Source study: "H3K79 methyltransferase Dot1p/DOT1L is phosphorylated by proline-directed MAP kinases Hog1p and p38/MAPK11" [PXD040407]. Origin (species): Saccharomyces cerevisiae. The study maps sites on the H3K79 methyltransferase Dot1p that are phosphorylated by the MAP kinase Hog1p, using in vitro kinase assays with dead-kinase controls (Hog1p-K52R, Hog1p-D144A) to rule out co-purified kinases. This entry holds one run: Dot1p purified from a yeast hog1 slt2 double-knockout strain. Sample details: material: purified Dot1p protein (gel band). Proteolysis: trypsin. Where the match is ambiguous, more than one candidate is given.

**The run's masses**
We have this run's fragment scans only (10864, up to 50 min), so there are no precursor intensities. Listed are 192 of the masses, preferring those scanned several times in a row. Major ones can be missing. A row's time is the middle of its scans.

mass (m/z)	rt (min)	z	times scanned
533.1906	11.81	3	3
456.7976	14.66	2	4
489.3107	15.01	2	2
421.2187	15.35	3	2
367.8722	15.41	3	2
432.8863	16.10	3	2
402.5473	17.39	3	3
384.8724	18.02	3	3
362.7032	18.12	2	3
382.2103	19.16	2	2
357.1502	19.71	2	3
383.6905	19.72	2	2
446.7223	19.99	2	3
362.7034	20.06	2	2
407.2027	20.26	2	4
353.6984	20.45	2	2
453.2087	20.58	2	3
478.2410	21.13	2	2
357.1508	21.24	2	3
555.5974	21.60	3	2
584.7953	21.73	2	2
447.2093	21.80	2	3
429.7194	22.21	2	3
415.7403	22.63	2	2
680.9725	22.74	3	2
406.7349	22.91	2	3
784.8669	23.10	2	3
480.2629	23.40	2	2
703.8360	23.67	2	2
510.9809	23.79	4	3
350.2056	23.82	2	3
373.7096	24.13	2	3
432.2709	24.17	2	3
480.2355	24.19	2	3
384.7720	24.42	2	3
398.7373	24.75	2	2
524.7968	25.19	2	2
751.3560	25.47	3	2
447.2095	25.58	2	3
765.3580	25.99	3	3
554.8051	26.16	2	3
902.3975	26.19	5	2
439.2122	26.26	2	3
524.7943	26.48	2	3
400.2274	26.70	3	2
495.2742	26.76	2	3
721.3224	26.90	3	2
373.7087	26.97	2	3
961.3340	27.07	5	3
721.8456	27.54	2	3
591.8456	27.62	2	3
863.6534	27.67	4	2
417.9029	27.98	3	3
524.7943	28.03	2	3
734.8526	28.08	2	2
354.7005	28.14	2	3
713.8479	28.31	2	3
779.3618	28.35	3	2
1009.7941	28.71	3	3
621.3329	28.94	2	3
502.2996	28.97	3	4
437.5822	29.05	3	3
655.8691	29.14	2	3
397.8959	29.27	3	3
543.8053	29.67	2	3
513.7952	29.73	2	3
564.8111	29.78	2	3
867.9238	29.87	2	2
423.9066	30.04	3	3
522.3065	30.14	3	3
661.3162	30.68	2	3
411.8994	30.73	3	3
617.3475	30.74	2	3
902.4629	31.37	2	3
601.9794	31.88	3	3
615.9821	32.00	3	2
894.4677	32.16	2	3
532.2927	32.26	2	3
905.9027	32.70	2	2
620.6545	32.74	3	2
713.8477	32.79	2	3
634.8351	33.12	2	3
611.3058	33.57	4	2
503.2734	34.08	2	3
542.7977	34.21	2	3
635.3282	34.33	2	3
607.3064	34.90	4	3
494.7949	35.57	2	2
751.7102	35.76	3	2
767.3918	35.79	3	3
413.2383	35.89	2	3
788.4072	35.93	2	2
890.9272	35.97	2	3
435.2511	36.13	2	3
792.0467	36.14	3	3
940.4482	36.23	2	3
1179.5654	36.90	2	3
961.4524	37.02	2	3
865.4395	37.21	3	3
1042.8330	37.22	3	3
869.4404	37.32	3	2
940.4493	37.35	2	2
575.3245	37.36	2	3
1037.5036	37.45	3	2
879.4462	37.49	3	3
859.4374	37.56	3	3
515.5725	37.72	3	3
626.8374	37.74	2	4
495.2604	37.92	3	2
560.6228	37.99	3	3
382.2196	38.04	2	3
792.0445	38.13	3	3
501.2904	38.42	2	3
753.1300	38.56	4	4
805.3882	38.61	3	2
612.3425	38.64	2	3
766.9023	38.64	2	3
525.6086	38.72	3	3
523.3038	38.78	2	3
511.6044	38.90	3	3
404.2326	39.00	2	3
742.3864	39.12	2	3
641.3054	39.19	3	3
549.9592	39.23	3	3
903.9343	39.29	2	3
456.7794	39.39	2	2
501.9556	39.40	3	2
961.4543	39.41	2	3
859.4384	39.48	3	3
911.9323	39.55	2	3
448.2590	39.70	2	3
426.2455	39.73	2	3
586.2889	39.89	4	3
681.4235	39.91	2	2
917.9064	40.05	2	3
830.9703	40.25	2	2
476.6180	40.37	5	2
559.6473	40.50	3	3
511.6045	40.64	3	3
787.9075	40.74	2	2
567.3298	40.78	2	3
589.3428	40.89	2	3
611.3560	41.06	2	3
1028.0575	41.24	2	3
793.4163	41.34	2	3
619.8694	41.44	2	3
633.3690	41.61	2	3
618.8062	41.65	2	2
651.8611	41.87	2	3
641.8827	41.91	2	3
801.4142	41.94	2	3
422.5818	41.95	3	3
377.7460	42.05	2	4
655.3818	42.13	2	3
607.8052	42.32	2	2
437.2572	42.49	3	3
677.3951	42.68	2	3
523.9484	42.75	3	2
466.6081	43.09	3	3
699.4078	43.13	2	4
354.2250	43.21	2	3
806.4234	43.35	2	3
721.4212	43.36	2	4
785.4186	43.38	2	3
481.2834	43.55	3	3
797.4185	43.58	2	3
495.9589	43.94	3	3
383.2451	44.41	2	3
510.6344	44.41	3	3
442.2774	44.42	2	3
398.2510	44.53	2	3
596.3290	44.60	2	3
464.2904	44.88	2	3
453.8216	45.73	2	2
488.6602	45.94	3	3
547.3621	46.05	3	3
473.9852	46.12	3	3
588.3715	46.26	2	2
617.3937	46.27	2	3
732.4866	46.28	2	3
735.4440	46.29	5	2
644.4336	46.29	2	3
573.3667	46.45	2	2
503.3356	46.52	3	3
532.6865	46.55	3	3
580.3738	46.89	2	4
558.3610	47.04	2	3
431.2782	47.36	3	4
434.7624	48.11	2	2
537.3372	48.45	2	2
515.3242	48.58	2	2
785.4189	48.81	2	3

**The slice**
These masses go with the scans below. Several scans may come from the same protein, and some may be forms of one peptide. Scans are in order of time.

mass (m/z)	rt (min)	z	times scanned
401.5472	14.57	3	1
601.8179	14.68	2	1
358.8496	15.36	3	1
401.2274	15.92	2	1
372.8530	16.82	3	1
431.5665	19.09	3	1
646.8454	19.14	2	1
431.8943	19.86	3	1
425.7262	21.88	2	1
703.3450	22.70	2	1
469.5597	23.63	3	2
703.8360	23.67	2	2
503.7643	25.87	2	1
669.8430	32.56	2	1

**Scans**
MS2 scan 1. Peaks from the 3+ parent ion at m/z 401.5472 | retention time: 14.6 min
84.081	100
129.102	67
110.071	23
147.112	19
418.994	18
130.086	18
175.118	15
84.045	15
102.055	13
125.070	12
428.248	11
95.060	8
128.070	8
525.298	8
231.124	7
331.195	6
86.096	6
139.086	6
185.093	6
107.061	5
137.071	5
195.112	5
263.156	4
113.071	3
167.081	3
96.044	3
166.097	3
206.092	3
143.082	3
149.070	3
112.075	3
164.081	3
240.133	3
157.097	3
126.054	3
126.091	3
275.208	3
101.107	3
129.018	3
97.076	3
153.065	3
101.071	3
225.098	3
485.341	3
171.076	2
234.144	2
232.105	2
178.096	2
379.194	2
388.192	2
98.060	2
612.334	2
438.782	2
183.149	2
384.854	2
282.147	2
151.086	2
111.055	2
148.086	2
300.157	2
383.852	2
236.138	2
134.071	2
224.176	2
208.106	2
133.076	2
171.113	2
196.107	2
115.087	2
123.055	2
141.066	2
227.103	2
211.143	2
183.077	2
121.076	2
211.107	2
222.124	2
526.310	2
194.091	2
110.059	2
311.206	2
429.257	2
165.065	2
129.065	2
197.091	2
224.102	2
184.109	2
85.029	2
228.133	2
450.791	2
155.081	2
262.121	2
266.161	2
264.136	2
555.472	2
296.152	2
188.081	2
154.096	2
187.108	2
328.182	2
Shortlist:
* KHSTHSPPPSK (0.99)
Matched peaks:
y1 +K 147.11
y2 +S 234.14
y3 +P 331.20
y4 +P 428.25
y5 +P 525.30
y5 2+ 263.16
y6 +S 612.33
b2 +KH 266.16
b5 2+ +STH 296.15
b7 2+ +SP 388.19
y1-H2O 129.10
y1-NH3 130.09
y3-H2O 2+ 157.10
b2-NH3 2+ 125.07
b7-H2O 2+ 379.19
a1 101.11
imm K-NH3 84.08
imm H 110.07

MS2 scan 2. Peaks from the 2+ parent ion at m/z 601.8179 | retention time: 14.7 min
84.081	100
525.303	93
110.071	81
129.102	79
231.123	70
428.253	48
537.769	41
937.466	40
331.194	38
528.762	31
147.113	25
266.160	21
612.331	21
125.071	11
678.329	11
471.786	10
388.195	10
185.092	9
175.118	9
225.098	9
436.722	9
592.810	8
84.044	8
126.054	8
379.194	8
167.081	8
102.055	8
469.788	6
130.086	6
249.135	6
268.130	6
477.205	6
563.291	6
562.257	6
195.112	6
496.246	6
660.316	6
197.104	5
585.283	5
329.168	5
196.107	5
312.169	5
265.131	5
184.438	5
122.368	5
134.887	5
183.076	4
Same neutral mass as scan 1, at another charge and at about the same time. Shared peaks include that scan's b2, b7 2+, y1, y3, y4, y5 and y6.
Shortlist:
* KHSTHSPPPSK (0.99)
Matched peaks:
y1 +K 147.11
y3 +PS 331.19
y4 +P 428.25
y5 +P 525.30
y6 +S 612.33
y9 +STH 937.47
y10 2+ +H 537.77
b2 +KH 266.16
b6 678.33
b7 2+ +P 388.20
b8 2+ +P 436.72
b10 2+ +PS 528.76
y1-H2O 129.10
y1-NH3 130.09
b2-NH3 249.14
b6-H2O 660.32
b7-H2O 2+ 379.19
precursor-H2O 2+ 592.81
int SP-H2O 167.08
int SP 185.09
int PP 195.11
int HS-CO 197.10
int HS 225.10
imm K-NH3 84.08
imm H 110.07

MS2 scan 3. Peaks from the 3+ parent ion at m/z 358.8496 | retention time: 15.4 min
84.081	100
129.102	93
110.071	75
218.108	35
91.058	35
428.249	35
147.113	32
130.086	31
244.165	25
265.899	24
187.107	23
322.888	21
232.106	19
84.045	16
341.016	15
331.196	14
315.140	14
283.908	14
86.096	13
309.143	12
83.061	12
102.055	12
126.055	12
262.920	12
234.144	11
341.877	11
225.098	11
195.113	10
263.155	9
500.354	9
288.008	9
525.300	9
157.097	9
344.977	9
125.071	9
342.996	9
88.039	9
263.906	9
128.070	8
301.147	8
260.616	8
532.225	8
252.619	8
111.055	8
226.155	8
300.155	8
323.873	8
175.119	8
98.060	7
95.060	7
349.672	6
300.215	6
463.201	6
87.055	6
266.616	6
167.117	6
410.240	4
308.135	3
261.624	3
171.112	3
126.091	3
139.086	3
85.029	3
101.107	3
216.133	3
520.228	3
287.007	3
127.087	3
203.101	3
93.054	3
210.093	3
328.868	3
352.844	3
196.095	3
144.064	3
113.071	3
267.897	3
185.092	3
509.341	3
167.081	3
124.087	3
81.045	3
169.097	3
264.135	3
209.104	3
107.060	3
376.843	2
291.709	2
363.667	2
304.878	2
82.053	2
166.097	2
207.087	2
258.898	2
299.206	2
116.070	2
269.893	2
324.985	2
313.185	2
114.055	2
Compared with scan 1, the neutral mass is about 128.09 Da lighter. The peaks in common include that scan's y1, y2, y3, y4, y5 and y5 2+. Shifted by that mass, divided by the ion's charge: scan 1's b5 2+ to 232.11 (b4 2+ here).
Shortlist:
* HSTHSPPPSK (0.99)
Matched peaks:
y1 +K 147.11
y2 +S 234.14
y3 +P 331.20
y4 +P 428.25
y5 +P 525.30
y5 2+ 263.16
b2 +HS 225.10
b4 +TH 463.20
b4 2+ 232.11
y1-H2O 129.10
y1-NH3 130.09
y2-H2O 216.13
y3-H2O 313.19
y3-H2O 2+ 157.10
y4-H2O 410.24
b2-H2O 207.09
b3-H2O 308.14
b5-H2O 532.23
b5-H2O 2+ 266.62
b6-H2O 2+ 315.14
b7-H2O 2+ 363.67
precursor-H2O 3+ 352.84
imm K-NH3 84.08
imm K 101.11
imm H 110.07

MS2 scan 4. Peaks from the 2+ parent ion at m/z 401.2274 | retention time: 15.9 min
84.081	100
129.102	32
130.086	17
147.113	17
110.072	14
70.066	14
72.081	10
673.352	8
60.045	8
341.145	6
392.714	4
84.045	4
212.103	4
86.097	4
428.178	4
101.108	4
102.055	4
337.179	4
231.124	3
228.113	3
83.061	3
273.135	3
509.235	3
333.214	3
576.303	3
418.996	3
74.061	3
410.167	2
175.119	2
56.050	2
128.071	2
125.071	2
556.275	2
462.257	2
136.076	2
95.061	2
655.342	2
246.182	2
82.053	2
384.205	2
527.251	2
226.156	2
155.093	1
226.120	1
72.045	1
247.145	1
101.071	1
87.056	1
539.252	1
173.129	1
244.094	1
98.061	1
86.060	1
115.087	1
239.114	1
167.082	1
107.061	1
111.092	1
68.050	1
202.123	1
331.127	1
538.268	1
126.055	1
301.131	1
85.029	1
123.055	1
Shortlist:
* KPNESVK (0.99)
Matched peaks:
y1 +K 147.11
y2 +V 246.18
y3 +S 333.21
y4 +E 462.26
y5 +N 576.30
y6 +P 673.35
y6 2+ 337.18
b2 +KP 226.16
b5 +NES 556.28
b6 +V 655.34
y1-H2O 129.10
y1-NH3 130.09
b4-H2O 2+ 226.12
b5-H2O 538.27
b5-NH3 539.25
a1 101.11
precursor-NH3 2+ 392.71
int NES 331.13
int PNE 341.15
int PNES 428.18
int PNESV 527.25
imm S 60.05
imm P 70.07
imm V 72.08
imm E-H2O 84.05
imm K-NH3 84.08
imm N 87.06
imm E 102.06

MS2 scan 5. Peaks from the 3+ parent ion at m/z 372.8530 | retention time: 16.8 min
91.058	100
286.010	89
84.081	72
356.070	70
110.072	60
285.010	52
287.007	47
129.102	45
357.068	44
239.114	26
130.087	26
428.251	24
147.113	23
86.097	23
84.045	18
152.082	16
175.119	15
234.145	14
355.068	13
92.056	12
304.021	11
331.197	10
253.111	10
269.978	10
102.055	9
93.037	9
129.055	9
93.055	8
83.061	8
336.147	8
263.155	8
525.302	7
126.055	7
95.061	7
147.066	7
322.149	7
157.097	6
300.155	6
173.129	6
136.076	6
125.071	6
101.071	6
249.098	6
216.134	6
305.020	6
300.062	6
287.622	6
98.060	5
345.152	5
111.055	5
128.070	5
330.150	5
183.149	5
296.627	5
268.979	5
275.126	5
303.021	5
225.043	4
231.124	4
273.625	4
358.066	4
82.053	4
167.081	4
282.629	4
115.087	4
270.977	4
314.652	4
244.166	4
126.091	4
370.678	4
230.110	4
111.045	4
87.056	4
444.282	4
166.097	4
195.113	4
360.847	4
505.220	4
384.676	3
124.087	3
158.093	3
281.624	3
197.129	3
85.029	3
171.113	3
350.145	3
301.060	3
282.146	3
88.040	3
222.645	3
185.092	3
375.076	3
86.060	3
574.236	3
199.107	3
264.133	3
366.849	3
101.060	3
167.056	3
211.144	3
Relative to scan 3, the neutral mass is about 42.01 Da heavier. Shared peaks include that scan's y1, y2, y3, y4, y5 and y5 2+. Moved by the same mass, divided by the ion's charge: scan 3's b4 to 505.22, b4 2+ to 253.11.
Shortlist:
* (ac)-HSTHSPPPSK (0.65)
Matched peaks:
y1 +K 147.11
y2 +S 234.15
y3 +P 331.20
y4 +P 428.25
y5 +P 525.30
y5 2+ 263.16
b4 505.22
b4 2+ 253.11
b5 2+ +S 296.63
b6 2+ +P 345.15
y1-H2O 129.10
y1-NH3 130.09
y2-H2O 216.13
y3-H2O 2+ 157.10
b2-H2O 249.10
b3-H2O 350.15
b5-H2O 574.24
b5-H2O 2+ 287.62
b6-H2O 2+ 336.15
b7-H2O 2+ 384.68
a1 152.08
a2 239.11
precursor-H2O 3+ 366.85
int SPP-H2O 264.13
int SPP 282.15
int HSP 322.15
imm K-NH3 84.08
imm H 110.07

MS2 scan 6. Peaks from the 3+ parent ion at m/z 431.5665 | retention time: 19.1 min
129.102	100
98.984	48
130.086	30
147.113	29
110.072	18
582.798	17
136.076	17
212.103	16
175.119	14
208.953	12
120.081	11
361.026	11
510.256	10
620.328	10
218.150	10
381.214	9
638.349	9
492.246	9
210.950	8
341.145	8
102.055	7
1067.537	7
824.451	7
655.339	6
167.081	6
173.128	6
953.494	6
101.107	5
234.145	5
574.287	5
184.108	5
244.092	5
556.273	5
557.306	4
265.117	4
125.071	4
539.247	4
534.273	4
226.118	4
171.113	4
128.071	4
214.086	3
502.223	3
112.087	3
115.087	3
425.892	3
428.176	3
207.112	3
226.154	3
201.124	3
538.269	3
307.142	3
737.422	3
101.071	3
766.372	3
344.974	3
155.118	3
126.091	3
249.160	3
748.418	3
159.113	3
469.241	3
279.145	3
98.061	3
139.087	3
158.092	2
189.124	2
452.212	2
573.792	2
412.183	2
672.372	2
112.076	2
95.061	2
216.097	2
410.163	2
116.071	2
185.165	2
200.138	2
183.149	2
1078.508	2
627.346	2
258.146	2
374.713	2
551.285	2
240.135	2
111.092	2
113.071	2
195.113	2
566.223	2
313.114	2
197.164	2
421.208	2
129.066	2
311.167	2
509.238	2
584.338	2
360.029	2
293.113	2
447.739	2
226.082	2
Against scan 4, the neutral mass is about 491.24 Da heavier. The peaks in common include that scan's b2, b5, b6 and y1. Moved by the same mass, divided by the ion's charge: that scan's y2 to 737.42 (y6 here), y3 to 824.45 (y7 here), y4 to 953.49 (y8 here), y5 to 1067.54 (y9 here), y6 2+ to 582.80 (y10 2+ here).
Shortlist:
* KPNESVKEYAK (0.99)
Matched peaks:
y1 +K 147.11
y2 +A 218.15
y3 +Y 381.21
y4 +E 510.26
y5 +K 638.35
y6 +V 737.42
y7 +S 824.45
y8 +E 953.49
y9 +N 1067.54
y9 2+ 534.27
y10 2+ +P 582.80
b2 +KP 226.15
b4 +NE 469.24
b5 +S 556.27
b6 +V 655.34
b9 2+ +KEY 538.27
b10 2+ +A 573.79
y1-H2O 129.10
y1-NH3 130.09
y2-H2O 200.14
y2-NH3 201.12
y4-H2O 492.25
y5-NH3 2+ 311.17
y10-NH3 2+ 574.29
b4-NH3 452.21
b4-H2O 2+ 226.12
b5-NH3 539.25
b8-H2O 2+ 447.74
a1 101.11
a6 627.35
precursor-NH3 3+ 425.89
int PNE 341.15
int KEY 421.21
int PNES 428.18
imm E 102.06
imm Y 136.08

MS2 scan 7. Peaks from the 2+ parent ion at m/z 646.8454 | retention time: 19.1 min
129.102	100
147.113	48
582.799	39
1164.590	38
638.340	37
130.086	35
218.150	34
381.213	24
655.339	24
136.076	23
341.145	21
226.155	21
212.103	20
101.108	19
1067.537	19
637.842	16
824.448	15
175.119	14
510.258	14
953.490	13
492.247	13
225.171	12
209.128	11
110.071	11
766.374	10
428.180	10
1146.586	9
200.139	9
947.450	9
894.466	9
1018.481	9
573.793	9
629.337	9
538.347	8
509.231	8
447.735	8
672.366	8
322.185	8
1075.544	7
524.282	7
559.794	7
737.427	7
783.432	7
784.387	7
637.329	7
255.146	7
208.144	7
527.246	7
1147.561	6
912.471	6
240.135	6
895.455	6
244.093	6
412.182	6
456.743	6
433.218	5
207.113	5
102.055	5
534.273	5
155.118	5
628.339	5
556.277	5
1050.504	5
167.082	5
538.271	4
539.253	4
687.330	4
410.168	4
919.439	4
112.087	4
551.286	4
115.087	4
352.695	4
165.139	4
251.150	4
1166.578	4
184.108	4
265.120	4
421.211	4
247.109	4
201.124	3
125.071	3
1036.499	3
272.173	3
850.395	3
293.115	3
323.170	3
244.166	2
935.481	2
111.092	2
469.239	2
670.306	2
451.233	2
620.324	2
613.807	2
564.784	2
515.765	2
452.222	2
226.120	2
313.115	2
The same neutral mass as scan 6, at another charge and at about the same time. Shared peaks include that scan's y4, y5, y6, y7, y8, y9, y9 2+ and y10 2+.
Shortlist:
* KPNESVKEYAK (0.99)
Matched peaks:
y1 +K 147.11
y2 +A 218.15
y3 +Y 381.21
y4 +E 510.26
y5 +K 638.34
y6 +V 737.43
y7 +S 824.45
y8 +E 953.49
y9 +N 1067.54
y9 2+ 534.27
y10 +P 1164.59
y10 2+ 582.80
b2 +KP 226.16
b4 +NE 469.24
b5 +S 556.28
b6 +V 655.34
b7 +K 783.43
b8 +E 912.47
b8 2+ 456.74
b9 +Y 1075.54
b9 2+ 538.27
b10 +A 1146.59
b10 2+ 573.79
y1-H2O 129.10
y1-NH3 130.09
y2-H2O 200.14
y2-NH3 201.12
y4-H2O 492.25
y8-H2O 935.48
y9-NH3 1050.50
y10-NH3 1147.56
b2-H2O 208.14
b2-NH3 209.13
b3-H2O 322.19
b3-NH3 323.17
b4-H2O 451.23
b4-NH3 452.22
b5-NH3 539.25
b6-H2O 637.33
b8-H2O 894.47
b8-NH3 895.46
b8-H2O 2+ 447.74
b10-H2O 2+ 564.78
a1 101.11
precursor-H2O 2+ 637.84
int PN-CO 184.11
int PN 212.10
int NE 244.09
int EY-CO 265.12
int EY 293.12
int PNE 341.15
int KEY 421.21
int PNES 428.18
int PNESV 527.25
imm E 102.06
imm Y 136.08

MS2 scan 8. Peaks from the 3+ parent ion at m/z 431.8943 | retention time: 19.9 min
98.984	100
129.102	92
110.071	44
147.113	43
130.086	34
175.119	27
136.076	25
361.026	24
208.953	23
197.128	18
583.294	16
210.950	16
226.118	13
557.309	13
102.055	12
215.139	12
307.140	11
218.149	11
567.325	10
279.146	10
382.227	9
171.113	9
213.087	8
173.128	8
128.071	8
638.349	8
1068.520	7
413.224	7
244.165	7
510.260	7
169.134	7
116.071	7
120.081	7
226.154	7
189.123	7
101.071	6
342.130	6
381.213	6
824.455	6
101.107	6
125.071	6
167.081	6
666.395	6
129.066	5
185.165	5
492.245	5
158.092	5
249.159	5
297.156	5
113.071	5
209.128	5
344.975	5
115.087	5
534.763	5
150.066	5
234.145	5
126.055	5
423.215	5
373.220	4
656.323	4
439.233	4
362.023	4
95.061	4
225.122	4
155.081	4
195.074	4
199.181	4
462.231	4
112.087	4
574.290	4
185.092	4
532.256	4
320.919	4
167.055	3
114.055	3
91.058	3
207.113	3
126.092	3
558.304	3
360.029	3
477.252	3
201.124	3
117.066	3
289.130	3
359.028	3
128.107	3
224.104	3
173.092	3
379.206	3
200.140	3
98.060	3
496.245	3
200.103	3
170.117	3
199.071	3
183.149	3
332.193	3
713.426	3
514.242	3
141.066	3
Against scan 6, this peptide measures about 0.98 Da heavier. Recurring here: scan 6's b2, y1, y2, y3, y4, y5 and y7. Shifted by that mass, divided by the ion's charge: scan 6's b6 to 656.32, b10 2+ to 574.29, y9 to 1068.52, y9 2+ to 534.76, y10 2+ to 583.29.
Shortlist:
* KPN(deam)ESVKEYAK (0.98)
Matched peaks:
y1 +K 147.11
y2 +A 218.15
y3 +Y 381.21
y4 +E 510.26
y5 +K 638.35
y7 +SV 824.46
y8 2+ +E 477.25
y9 +N(deam) 1068.52
y9 2+ 534.76
y10 2+ +P 583.29
b2 +KP 226.15
b6 656.32
b10 2+ 574.29
y1-H2O 129.10
y1-NH3 130.09
y2-H2O 200.14
y2-NH3 201.12
y4-H2O 492.25
b2-NH3 209.13
a1 101.11
int PN(deam)E 342.13
imm E 102.06
imm Y 136.08

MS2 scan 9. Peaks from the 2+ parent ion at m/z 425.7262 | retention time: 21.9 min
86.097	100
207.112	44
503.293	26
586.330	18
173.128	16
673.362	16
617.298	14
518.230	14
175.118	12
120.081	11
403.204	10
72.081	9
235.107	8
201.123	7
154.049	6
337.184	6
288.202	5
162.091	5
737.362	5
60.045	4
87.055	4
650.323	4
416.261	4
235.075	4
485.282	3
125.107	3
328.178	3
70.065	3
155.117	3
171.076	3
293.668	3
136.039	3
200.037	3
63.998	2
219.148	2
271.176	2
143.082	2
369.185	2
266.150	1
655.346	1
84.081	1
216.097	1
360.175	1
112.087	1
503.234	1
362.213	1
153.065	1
Shortlist:
* LSM(ox)SQLR (0.99)
Matched peaks:
y1 +R 175.12
y2 +L 288.20
y3 +Q 416.26
y4 +S 503.29
y5 +M(ox) 650.32
y6 +S 737.36
y6 2+ 369.19
b2 +LS 201.12
y2-NH3 271.18
y4-H2O 485.28
y5-CH4SO 586.33
y6-CH4SO 673.36
y6-CH4SO 2+ 337.18
y6-H2O 2+ 360.18
a2 173.13
int SQ 216.10
int SM(ox) 235.08
imm S 60.05
imm L/I 86.10
imm R-NH3 112.09

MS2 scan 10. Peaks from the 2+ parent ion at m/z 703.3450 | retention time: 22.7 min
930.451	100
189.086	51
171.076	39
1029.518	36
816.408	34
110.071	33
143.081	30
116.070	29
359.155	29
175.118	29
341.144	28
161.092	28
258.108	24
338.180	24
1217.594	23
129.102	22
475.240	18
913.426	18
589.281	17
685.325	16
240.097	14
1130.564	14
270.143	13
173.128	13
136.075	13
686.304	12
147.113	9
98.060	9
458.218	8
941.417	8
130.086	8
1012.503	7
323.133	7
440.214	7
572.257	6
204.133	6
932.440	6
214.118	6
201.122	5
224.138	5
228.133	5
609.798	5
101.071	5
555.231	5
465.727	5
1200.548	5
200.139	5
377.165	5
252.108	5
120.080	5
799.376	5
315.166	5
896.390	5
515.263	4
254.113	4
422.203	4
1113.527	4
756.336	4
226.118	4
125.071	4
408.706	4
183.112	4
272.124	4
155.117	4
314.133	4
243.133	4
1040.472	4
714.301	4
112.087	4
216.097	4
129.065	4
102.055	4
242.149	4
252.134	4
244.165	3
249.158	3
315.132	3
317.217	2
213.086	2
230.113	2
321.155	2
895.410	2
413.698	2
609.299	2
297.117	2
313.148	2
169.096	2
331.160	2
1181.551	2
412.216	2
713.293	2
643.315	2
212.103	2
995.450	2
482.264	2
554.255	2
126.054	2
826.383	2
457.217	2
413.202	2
Shortlist:
* STSTVNLNNHYR (0.99)
Matched peaks:
y1 +R 175.12
y2 +Y 338.18
y3 +H 475.24
y4 +N 589.28
y6 +LN 816.41
y6 2+ 408.71
y7 +N 930.45
y7 2+ 465.73
y8 +V 1029.52
y8 2+ 515.26
y9 +T 1130.56
y10 +S 1217.59
y10 2+ 609.30
b2 +ST 189.09
b4 +ST 377.17
y2-NH3 321.16
y5-NH3 686.30
y6-NH3 799.38
y7-NH3 2+ 457.22
y9-NH3 1113.53
b2-H2O 171.08
b3-H2O 258.11
b4-H2O 359.16
b5-H2O 458.22
b9-H2O 913.43
a2 161.09
int TV-CO 173.13
int TV-H2O 183.11
int NL-CO 200.14
int TV 201.12
int VN 214.12
int NL 228.13
int NH 252.11
int TVN 315.17
imm H 110.07
imm R-NH3 112.09
imm Y 136.08

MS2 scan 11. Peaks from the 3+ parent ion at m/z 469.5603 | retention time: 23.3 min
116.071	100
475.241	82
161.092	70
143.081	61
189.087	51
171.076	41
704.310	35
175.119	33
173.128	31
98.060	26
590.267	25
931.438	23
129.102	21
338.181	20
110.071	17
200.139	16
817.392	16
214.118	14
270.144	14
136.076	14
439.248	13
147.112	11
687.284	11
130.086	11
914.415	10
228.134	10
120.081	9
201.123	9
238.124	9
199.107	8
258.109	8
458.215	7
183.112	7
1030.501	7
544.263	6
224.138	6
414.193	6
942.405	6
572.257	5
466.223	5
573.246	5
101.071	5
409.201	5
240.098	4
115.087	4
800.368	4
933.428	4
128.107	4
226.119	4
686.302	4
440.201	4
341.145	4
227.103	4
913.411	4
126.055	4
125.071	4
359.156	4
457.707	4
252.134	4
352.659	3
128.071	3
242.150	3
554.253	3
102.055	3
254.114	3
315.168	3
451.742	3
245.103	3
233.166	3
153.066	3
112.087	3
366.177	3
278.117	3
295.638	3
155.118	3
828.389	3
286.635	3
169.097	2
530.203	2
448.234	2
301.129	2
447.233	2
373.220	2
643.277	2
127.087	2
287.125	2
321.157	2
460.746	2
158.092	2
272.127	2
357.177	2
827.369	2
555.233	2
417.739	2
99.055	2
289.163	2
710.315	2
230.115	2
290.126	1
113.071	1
Relative to scan 10, this peptide measures about 0.98 Da heavier. The peaks in common include that scan's b2, y1, y2 and y3. Shifted by that mass, divided by the ion's charge: scan 10's y6 2+ to 409.20, y7 to 931.44, y7 2+ to 466.22, y8 to 1030.50.
Shortlist:
* STSTVNLNN(deam)HYR (0.99)
Matched peaks:
y1 +R 175.12
y2 +Y 338.18
y3 +H 475.24
y3 2+ 238.12
y4 2+ +N(deam) 295.64
y5 +N 704.31
y5 2+ 352.66
y6 2+ +L 409.20
y7 +N 931.44
y7 2+ 466.22
y8 +V 1030.50
b2 +ST 189.09
b8 817.39
y1-NH3 158.09
y2-NH3 321.16
y3-NH3 458.22
y4-H2O 572.26
y4-NH3 2+ 287.13
y5-NH3 687.28
y7-NH3 2+ 457.71
b2-H2O 171.08
b3-H2O 258.11
b4-H2O 359.16
b6-NH3 573.25
b8-NH3 800.37
b9-H2O 914.42
a2 161.09
int TV-CO 173.13
int TV-H2O 183.11
int NL-CO 200.14
int TV 201.12
int VN 214.12
int NL 228.13
int HY 301.13
int TVN 315.17
imm H 110.07
imm R-NH3 112.09
imm Y 136.08

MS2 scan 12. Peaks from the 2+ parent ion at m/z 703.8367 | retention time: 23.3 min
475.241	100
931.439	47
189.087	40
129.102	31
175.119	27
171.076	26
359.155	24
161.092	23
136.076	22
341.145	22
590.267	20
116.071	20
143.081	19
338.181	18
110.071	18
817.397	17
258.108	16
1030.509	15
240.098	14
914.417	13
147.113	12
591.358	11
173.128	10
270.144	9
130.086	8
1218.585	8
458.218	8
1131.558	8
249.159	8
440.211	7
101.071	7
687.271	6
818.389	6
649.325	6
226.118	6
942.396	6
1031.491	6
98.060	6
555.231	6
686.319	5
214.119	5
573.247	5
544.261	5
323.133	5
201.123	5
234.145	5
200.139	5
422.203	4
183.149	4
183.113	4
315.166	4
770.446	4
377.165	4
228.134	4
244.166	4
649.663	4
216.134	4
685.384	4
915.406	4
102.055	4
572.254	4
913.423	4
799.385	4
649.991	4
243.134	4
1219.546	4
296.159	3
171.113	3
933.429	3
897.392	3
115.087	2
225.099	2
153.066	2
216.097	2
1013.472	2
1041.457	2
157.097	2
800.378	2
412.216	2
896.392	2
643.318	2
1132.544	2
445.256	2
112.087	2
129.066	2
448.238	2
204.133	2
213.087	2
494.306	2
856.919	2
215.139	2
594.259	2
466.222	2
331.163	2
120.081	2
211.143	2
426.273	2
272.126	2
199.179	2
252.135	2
Same neutral mass as scan 11, in a different charge state and at about the same time. The peaks in common include scan 11's b2, b8, y1, y2, y3, y7, y7 2+ and y8.
Shortlist:
* STSTVNLNN(deam)HYR (0.65)
* STSTVNLN(deam)NHYR (0.30)
The peaks do not settle the modification site.
Matched peaks, assuming the first:
y1 +R 175.12
y2 +Y 338.18
y3 +H 475.24
y7 931.44
y7 2+ 466.22
y8 +V 1030.51
y9 +T 1131.56
y10 +S 1218.59
b2 +ST 189.09
b4 +ST 377.17
b8 817.40
y4-H2O 572.25
y8-NH3 1013.47
b2-H2O 171.08
b3-H2O 258.11
b4-H2O 359.16
b5-H2O 458.22
b6-NH3 573.25
b8-H2O 799.39
b8-NH3 800.38
b9-H2O 914.42
b9-NH3 915.41
a2 161.09
int TV-CO 173.13
int TV-H2O 183.11
int NL-CO 200.14
int TV 201.12
int VN 214.12
int NL 228.13
int TVN 315.17
imm H 110.07
imm R-NH3 112.09
imm Y 136.08

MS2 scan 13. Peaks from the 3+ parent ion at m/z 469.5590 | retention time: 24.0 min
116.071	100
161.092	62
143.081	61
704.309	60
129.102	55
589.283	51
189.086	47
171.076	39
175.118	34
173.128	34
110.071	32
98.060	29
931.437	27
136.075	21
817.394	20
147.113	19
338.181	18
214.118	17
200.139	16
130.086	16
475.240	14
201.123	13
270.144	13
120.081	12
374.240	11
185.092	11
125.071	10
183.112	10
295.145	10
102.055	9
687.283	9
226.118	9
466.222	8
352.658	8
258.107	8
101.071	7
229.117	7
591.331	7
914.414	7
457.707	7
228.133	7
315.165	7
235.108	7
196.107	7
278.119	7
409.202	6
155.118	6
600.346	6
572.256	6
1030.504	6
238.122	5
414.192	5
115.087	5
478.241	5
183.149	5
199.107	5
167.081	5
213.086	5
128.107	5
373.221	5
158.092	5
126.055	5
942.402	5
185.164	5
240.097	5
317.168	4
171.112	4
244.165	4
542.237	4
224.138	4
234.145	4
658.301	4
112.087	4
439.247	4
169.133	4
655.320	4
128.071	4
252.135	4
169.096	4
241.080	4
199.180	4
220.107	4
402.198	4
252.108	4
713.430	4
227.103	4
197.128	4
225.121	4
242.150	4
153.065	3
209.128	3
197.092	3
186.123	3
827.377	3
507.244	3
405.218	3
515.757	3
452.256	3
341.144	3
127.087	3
The same precursor as scan 11. A modification may sit on another residue here, which would move the fragments between the two sites. Shared peaks include scan 11's y3, y3 2+, y5, y5 2+, y6 2+, y7, y7 2+ and y8.
Shortlist:
* STSTVNLN(deam)NHYR (0.98)
Matched peaks:
y1 +R 175.12
y2 +Y 338.18
y3 +H 475.24
y3 2+ 238.12
y4 +N 589.28
y4 2+ 295.15
y5 +N(deam) 704.31
y5 2+ 352.66
y6 +L 817.39
y6 2+ 409.20
y7 +N 931.44
y7 2+ 466.22
y8 +V 1030.50
y8 2+ 515.76
b2 +ST 189.09
y1-NH3 158.09
y4-NH3 572.26
y5-NH3 687.28
y7-NH3 2+ 457.71
y8-NH3 2+ 507.24
b2-H2O 171.08
b3-H2O 258.11
b9-H2O 914.41
a2 161.09
int TV-CO 173.13
int TV-H2O 183.11
int VN-CO 186.12
int NL-CO 200.14
int TV 201.12
int VN 214.12
int NL 228.13
int LN(deam) 229.12
int NH 252.11
int TVN 315.17
int STVN 402.20
imm H 110.07
imm R-NH3 112.09
imm Y 136.08

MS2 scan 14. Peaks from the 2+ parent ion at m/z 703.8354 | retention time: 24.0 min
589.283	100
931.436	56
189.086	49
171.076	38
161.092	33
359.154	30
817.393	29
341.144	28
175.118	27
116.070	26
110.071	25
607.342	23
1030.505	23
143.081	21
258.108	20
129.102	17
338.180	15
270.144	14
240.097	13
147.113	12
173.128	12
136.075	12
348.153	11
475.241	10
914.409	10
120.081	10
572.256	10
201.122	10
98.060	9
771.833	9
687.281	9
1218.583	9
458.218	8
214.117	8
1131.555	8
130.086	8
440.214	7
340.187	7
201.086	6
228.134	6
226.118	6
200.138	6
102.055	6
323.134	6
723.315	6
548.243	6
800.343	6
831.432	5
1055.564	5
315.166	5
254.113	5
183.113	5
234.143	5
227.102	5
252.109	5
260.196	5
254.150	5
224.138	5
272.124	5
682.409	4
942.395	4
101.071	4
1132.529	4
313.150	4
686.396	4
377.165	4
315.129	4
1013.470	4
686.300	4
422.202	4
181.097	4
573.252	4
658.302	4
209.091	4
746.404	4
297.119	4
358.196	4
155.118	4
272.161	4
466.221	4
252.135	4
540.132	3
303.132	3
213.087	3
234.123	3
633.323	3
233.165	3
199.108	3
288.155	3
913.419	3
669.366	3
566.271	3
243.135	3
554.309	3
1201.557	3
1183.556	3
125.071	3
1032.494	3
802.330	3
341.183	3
Same neutral mass as scan 13, in a different charge state and at about the same time. The peaks in common include that scan's y1, y2, y3, y4, y6, y7, y7 2+ and y8.
Shortlist:
* STSTVNLN(deam)NHYR (0.95)
Matched peaks:
y1 +R 175.12
y2 +Y 338.18
y3 +H 475.24
y4 +N 589.28
y6 +LN(deam) 817.39
y7 +N 931.44
y7 2+ 466.22
y8 +V 1030.51
y9 +T 1131.56
y10 +S 1218.58
b2 +ST 189.09
b4 +ST 377.17
y5-NH3 687.28
y8-NH3 1013.47
y10-NH3 1201.56
b2-H2O 171.08
b3-H2O 258.11
b4-H2O 359.15
b6-NH3 573.25
a2 161.09
int TV-CO 173.13
int TV-H2O 183.11
int NL-CO 200.14
int TV 201.12
int VN 214.12
int NL 228.13
int NH 252.11
int STV-H2O 270.14
int STV 288.16
int TVN 315.17
imm H 110.07
imm Y 136.08

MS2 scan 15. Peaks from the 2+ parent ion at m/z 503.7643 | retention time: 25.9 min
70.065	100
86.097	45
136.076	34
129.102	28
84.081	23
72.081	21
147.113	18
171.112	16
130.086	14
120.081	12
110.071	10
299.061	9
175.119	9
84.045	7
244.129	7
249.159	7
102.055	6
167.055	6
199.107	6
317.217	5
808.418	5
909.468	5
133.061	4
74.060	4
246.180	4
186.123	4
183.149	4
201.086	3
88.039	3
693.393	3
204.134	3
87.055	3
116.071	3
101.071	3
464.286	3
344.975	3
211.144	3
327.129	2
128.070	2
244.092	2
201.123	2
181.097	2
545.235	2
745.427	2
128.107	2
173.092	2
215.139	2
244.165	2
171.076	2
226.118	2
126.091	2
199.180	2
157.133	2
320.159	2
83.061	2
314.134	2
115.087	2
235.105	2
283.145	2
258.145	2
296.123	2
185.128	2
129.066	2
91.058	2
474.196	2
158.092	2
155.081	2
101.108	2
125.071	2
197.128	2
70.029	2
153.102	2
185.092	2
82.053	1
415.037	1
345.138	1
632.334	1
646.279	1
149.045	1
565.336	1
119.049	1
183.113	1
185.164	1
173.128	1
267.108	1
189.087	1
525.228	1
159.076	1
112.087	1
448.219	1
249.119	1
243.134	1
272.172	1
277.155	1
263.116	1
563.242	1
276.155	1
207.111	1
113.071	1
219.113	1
Shortlist:
* PTDGATFAVK (0.99)
Matched peaks:
y1 +K 147.11
y2 +V 246.18
y3 +A 317.22
y4 +F 464.29
y5 +T 565.34
y7 +GA 693.39
y8 +D 808.42
y9 +T 909.47
b2 +PT 199.11
b3 +D 314.13
y1-H2O 129.10
y1-NH3 130.09
b2-H2O 181.10
b3-H2O 296.12
b6-H2O 525.23
a2 171.11
int GA-CO 101.07
int GA 129.07
int AT-H2O 155.08
int AT 173.09
int FA 219.11
int DGA 244.09
int ATF 320.16
int TDGA 345.14
imm P 70.07
imm V 72.08
imm T 74.06
imm K-NH3 84.08
imm D 88.04
imm K 101.11
imm F 120.08

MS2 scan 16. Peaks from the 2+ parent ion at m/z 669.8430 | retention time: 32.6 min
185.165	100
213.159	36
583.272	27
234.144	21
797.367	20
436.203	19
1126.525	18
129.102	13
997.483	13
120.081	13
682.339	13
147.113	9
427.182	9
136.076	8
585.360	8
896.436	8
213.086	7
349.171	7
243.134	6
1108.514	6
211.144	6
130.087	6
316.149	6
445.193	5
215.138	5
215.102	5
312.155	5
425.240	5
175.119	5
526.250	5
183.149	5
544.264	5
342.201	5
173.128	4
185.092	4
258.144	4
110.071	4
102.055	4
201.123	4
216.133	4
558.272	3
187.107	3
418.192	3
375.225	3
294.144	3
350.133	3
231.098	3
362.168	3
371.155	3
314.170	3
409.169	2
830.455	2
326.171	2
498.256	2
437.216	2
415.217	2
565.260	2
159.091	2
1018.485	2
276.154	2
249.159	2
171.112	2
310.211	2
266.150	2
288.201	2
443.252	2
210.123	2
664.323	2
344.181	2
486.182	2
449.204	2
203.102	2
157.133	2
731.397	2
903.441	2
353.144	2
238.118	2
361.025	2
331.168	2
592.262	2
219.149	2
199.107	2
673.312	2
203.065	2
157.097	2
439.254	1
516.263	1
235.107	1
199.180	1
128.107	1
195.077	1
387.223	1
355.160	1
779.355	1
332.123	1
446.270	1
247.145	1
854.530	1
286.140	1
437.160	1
Shortlist:
* VIETVDVFSDSK (0.99)
Matched peaks:
y1 +K 147.11
y2 +S 234.14
y3 +D 349.17
y4 +S 436.20
y5 +F 583.27
y6 +V 682.34
y7 +D 797.37
y8 +V 896.44
y9 +T 997.48
y10 +E 1126.53
b2 +VI 213.16
b3 +E 342.20
b4 +T 443.25
y1-H2O 129.10
y1-NH3 130.09
y2-H2O 216.13
y4-H2O 418.19
y5-H2O 565.26
y6-H2O 664.32
y7-H2O 779.36
y10-H2O 1108.51
b4-H2O 425.24
a2 185.17
int TV-CO 173.13
int VD-CO 187.11
int TV 201.12
int SD 203.07
int ET-CO 203.10
int ET-H2O 213.09
int VD 215.10
int IE-CO 215.14
int VF-CO 219.15
int ET 231.10
int FS 235.11
int IE 243.13
int VF 247.15
int VDV 314.17
int TVD 316.15
int IET-H2O 326.17
int FSD-H2O 332.12
int IET 344.18
int FSD 350.13
int DVF 362.17
int TVDV 415.22
int ETVD 445.19
int DVFS 449.20
imm E 102.06
imm F 120.08

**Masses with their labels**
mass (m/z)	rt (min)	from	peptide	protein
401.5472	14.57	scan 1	KHSTHSPPPSK	HRK1
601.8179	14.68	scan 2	KHSTHSPPPSK	HRK1
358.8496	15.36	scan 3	HSTHSPPPSK	HRK1
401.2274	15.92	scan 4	KPNESVK	HRK1
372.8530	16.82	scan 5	(ac)-HSTHSPPPSK (uncertain)	HRK1, if the peptide is right
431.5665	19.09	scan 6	KPNESVKEYAK	HRK1
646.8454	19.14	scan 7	KPNESVKEYAK	HRK1
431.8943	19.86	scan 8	KPN(deam)ESVKEYAK	HRK1
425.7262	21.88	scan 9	LSM(ox)SQLR	HRK1
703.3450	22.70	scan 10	STSTVNLNNHYR	HRK1
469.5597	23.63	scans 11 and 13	STSTVNLNN(deam)HYR	HRK1
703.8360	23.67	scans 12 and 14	STSTVNLN(deam)NHYR	HRK1
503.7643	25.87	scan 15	PTDGATFAVK	HRK1
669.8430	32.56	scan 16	VIETVDVFSDSK	HRK1

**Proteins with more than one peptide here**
- Scans 1, 2, 3, 4, 6, 7, 8, 9, 10, 11, 12, 13, 14, 15 and 16: 8 peptides of Serine/threonine-protein kinase HRK1 (HRK1, Q08732). These scans cover residues 138-144, 147-169, 235-244, 250-260 and 277-288 of its 759 residues. Scan 5 may belong here too.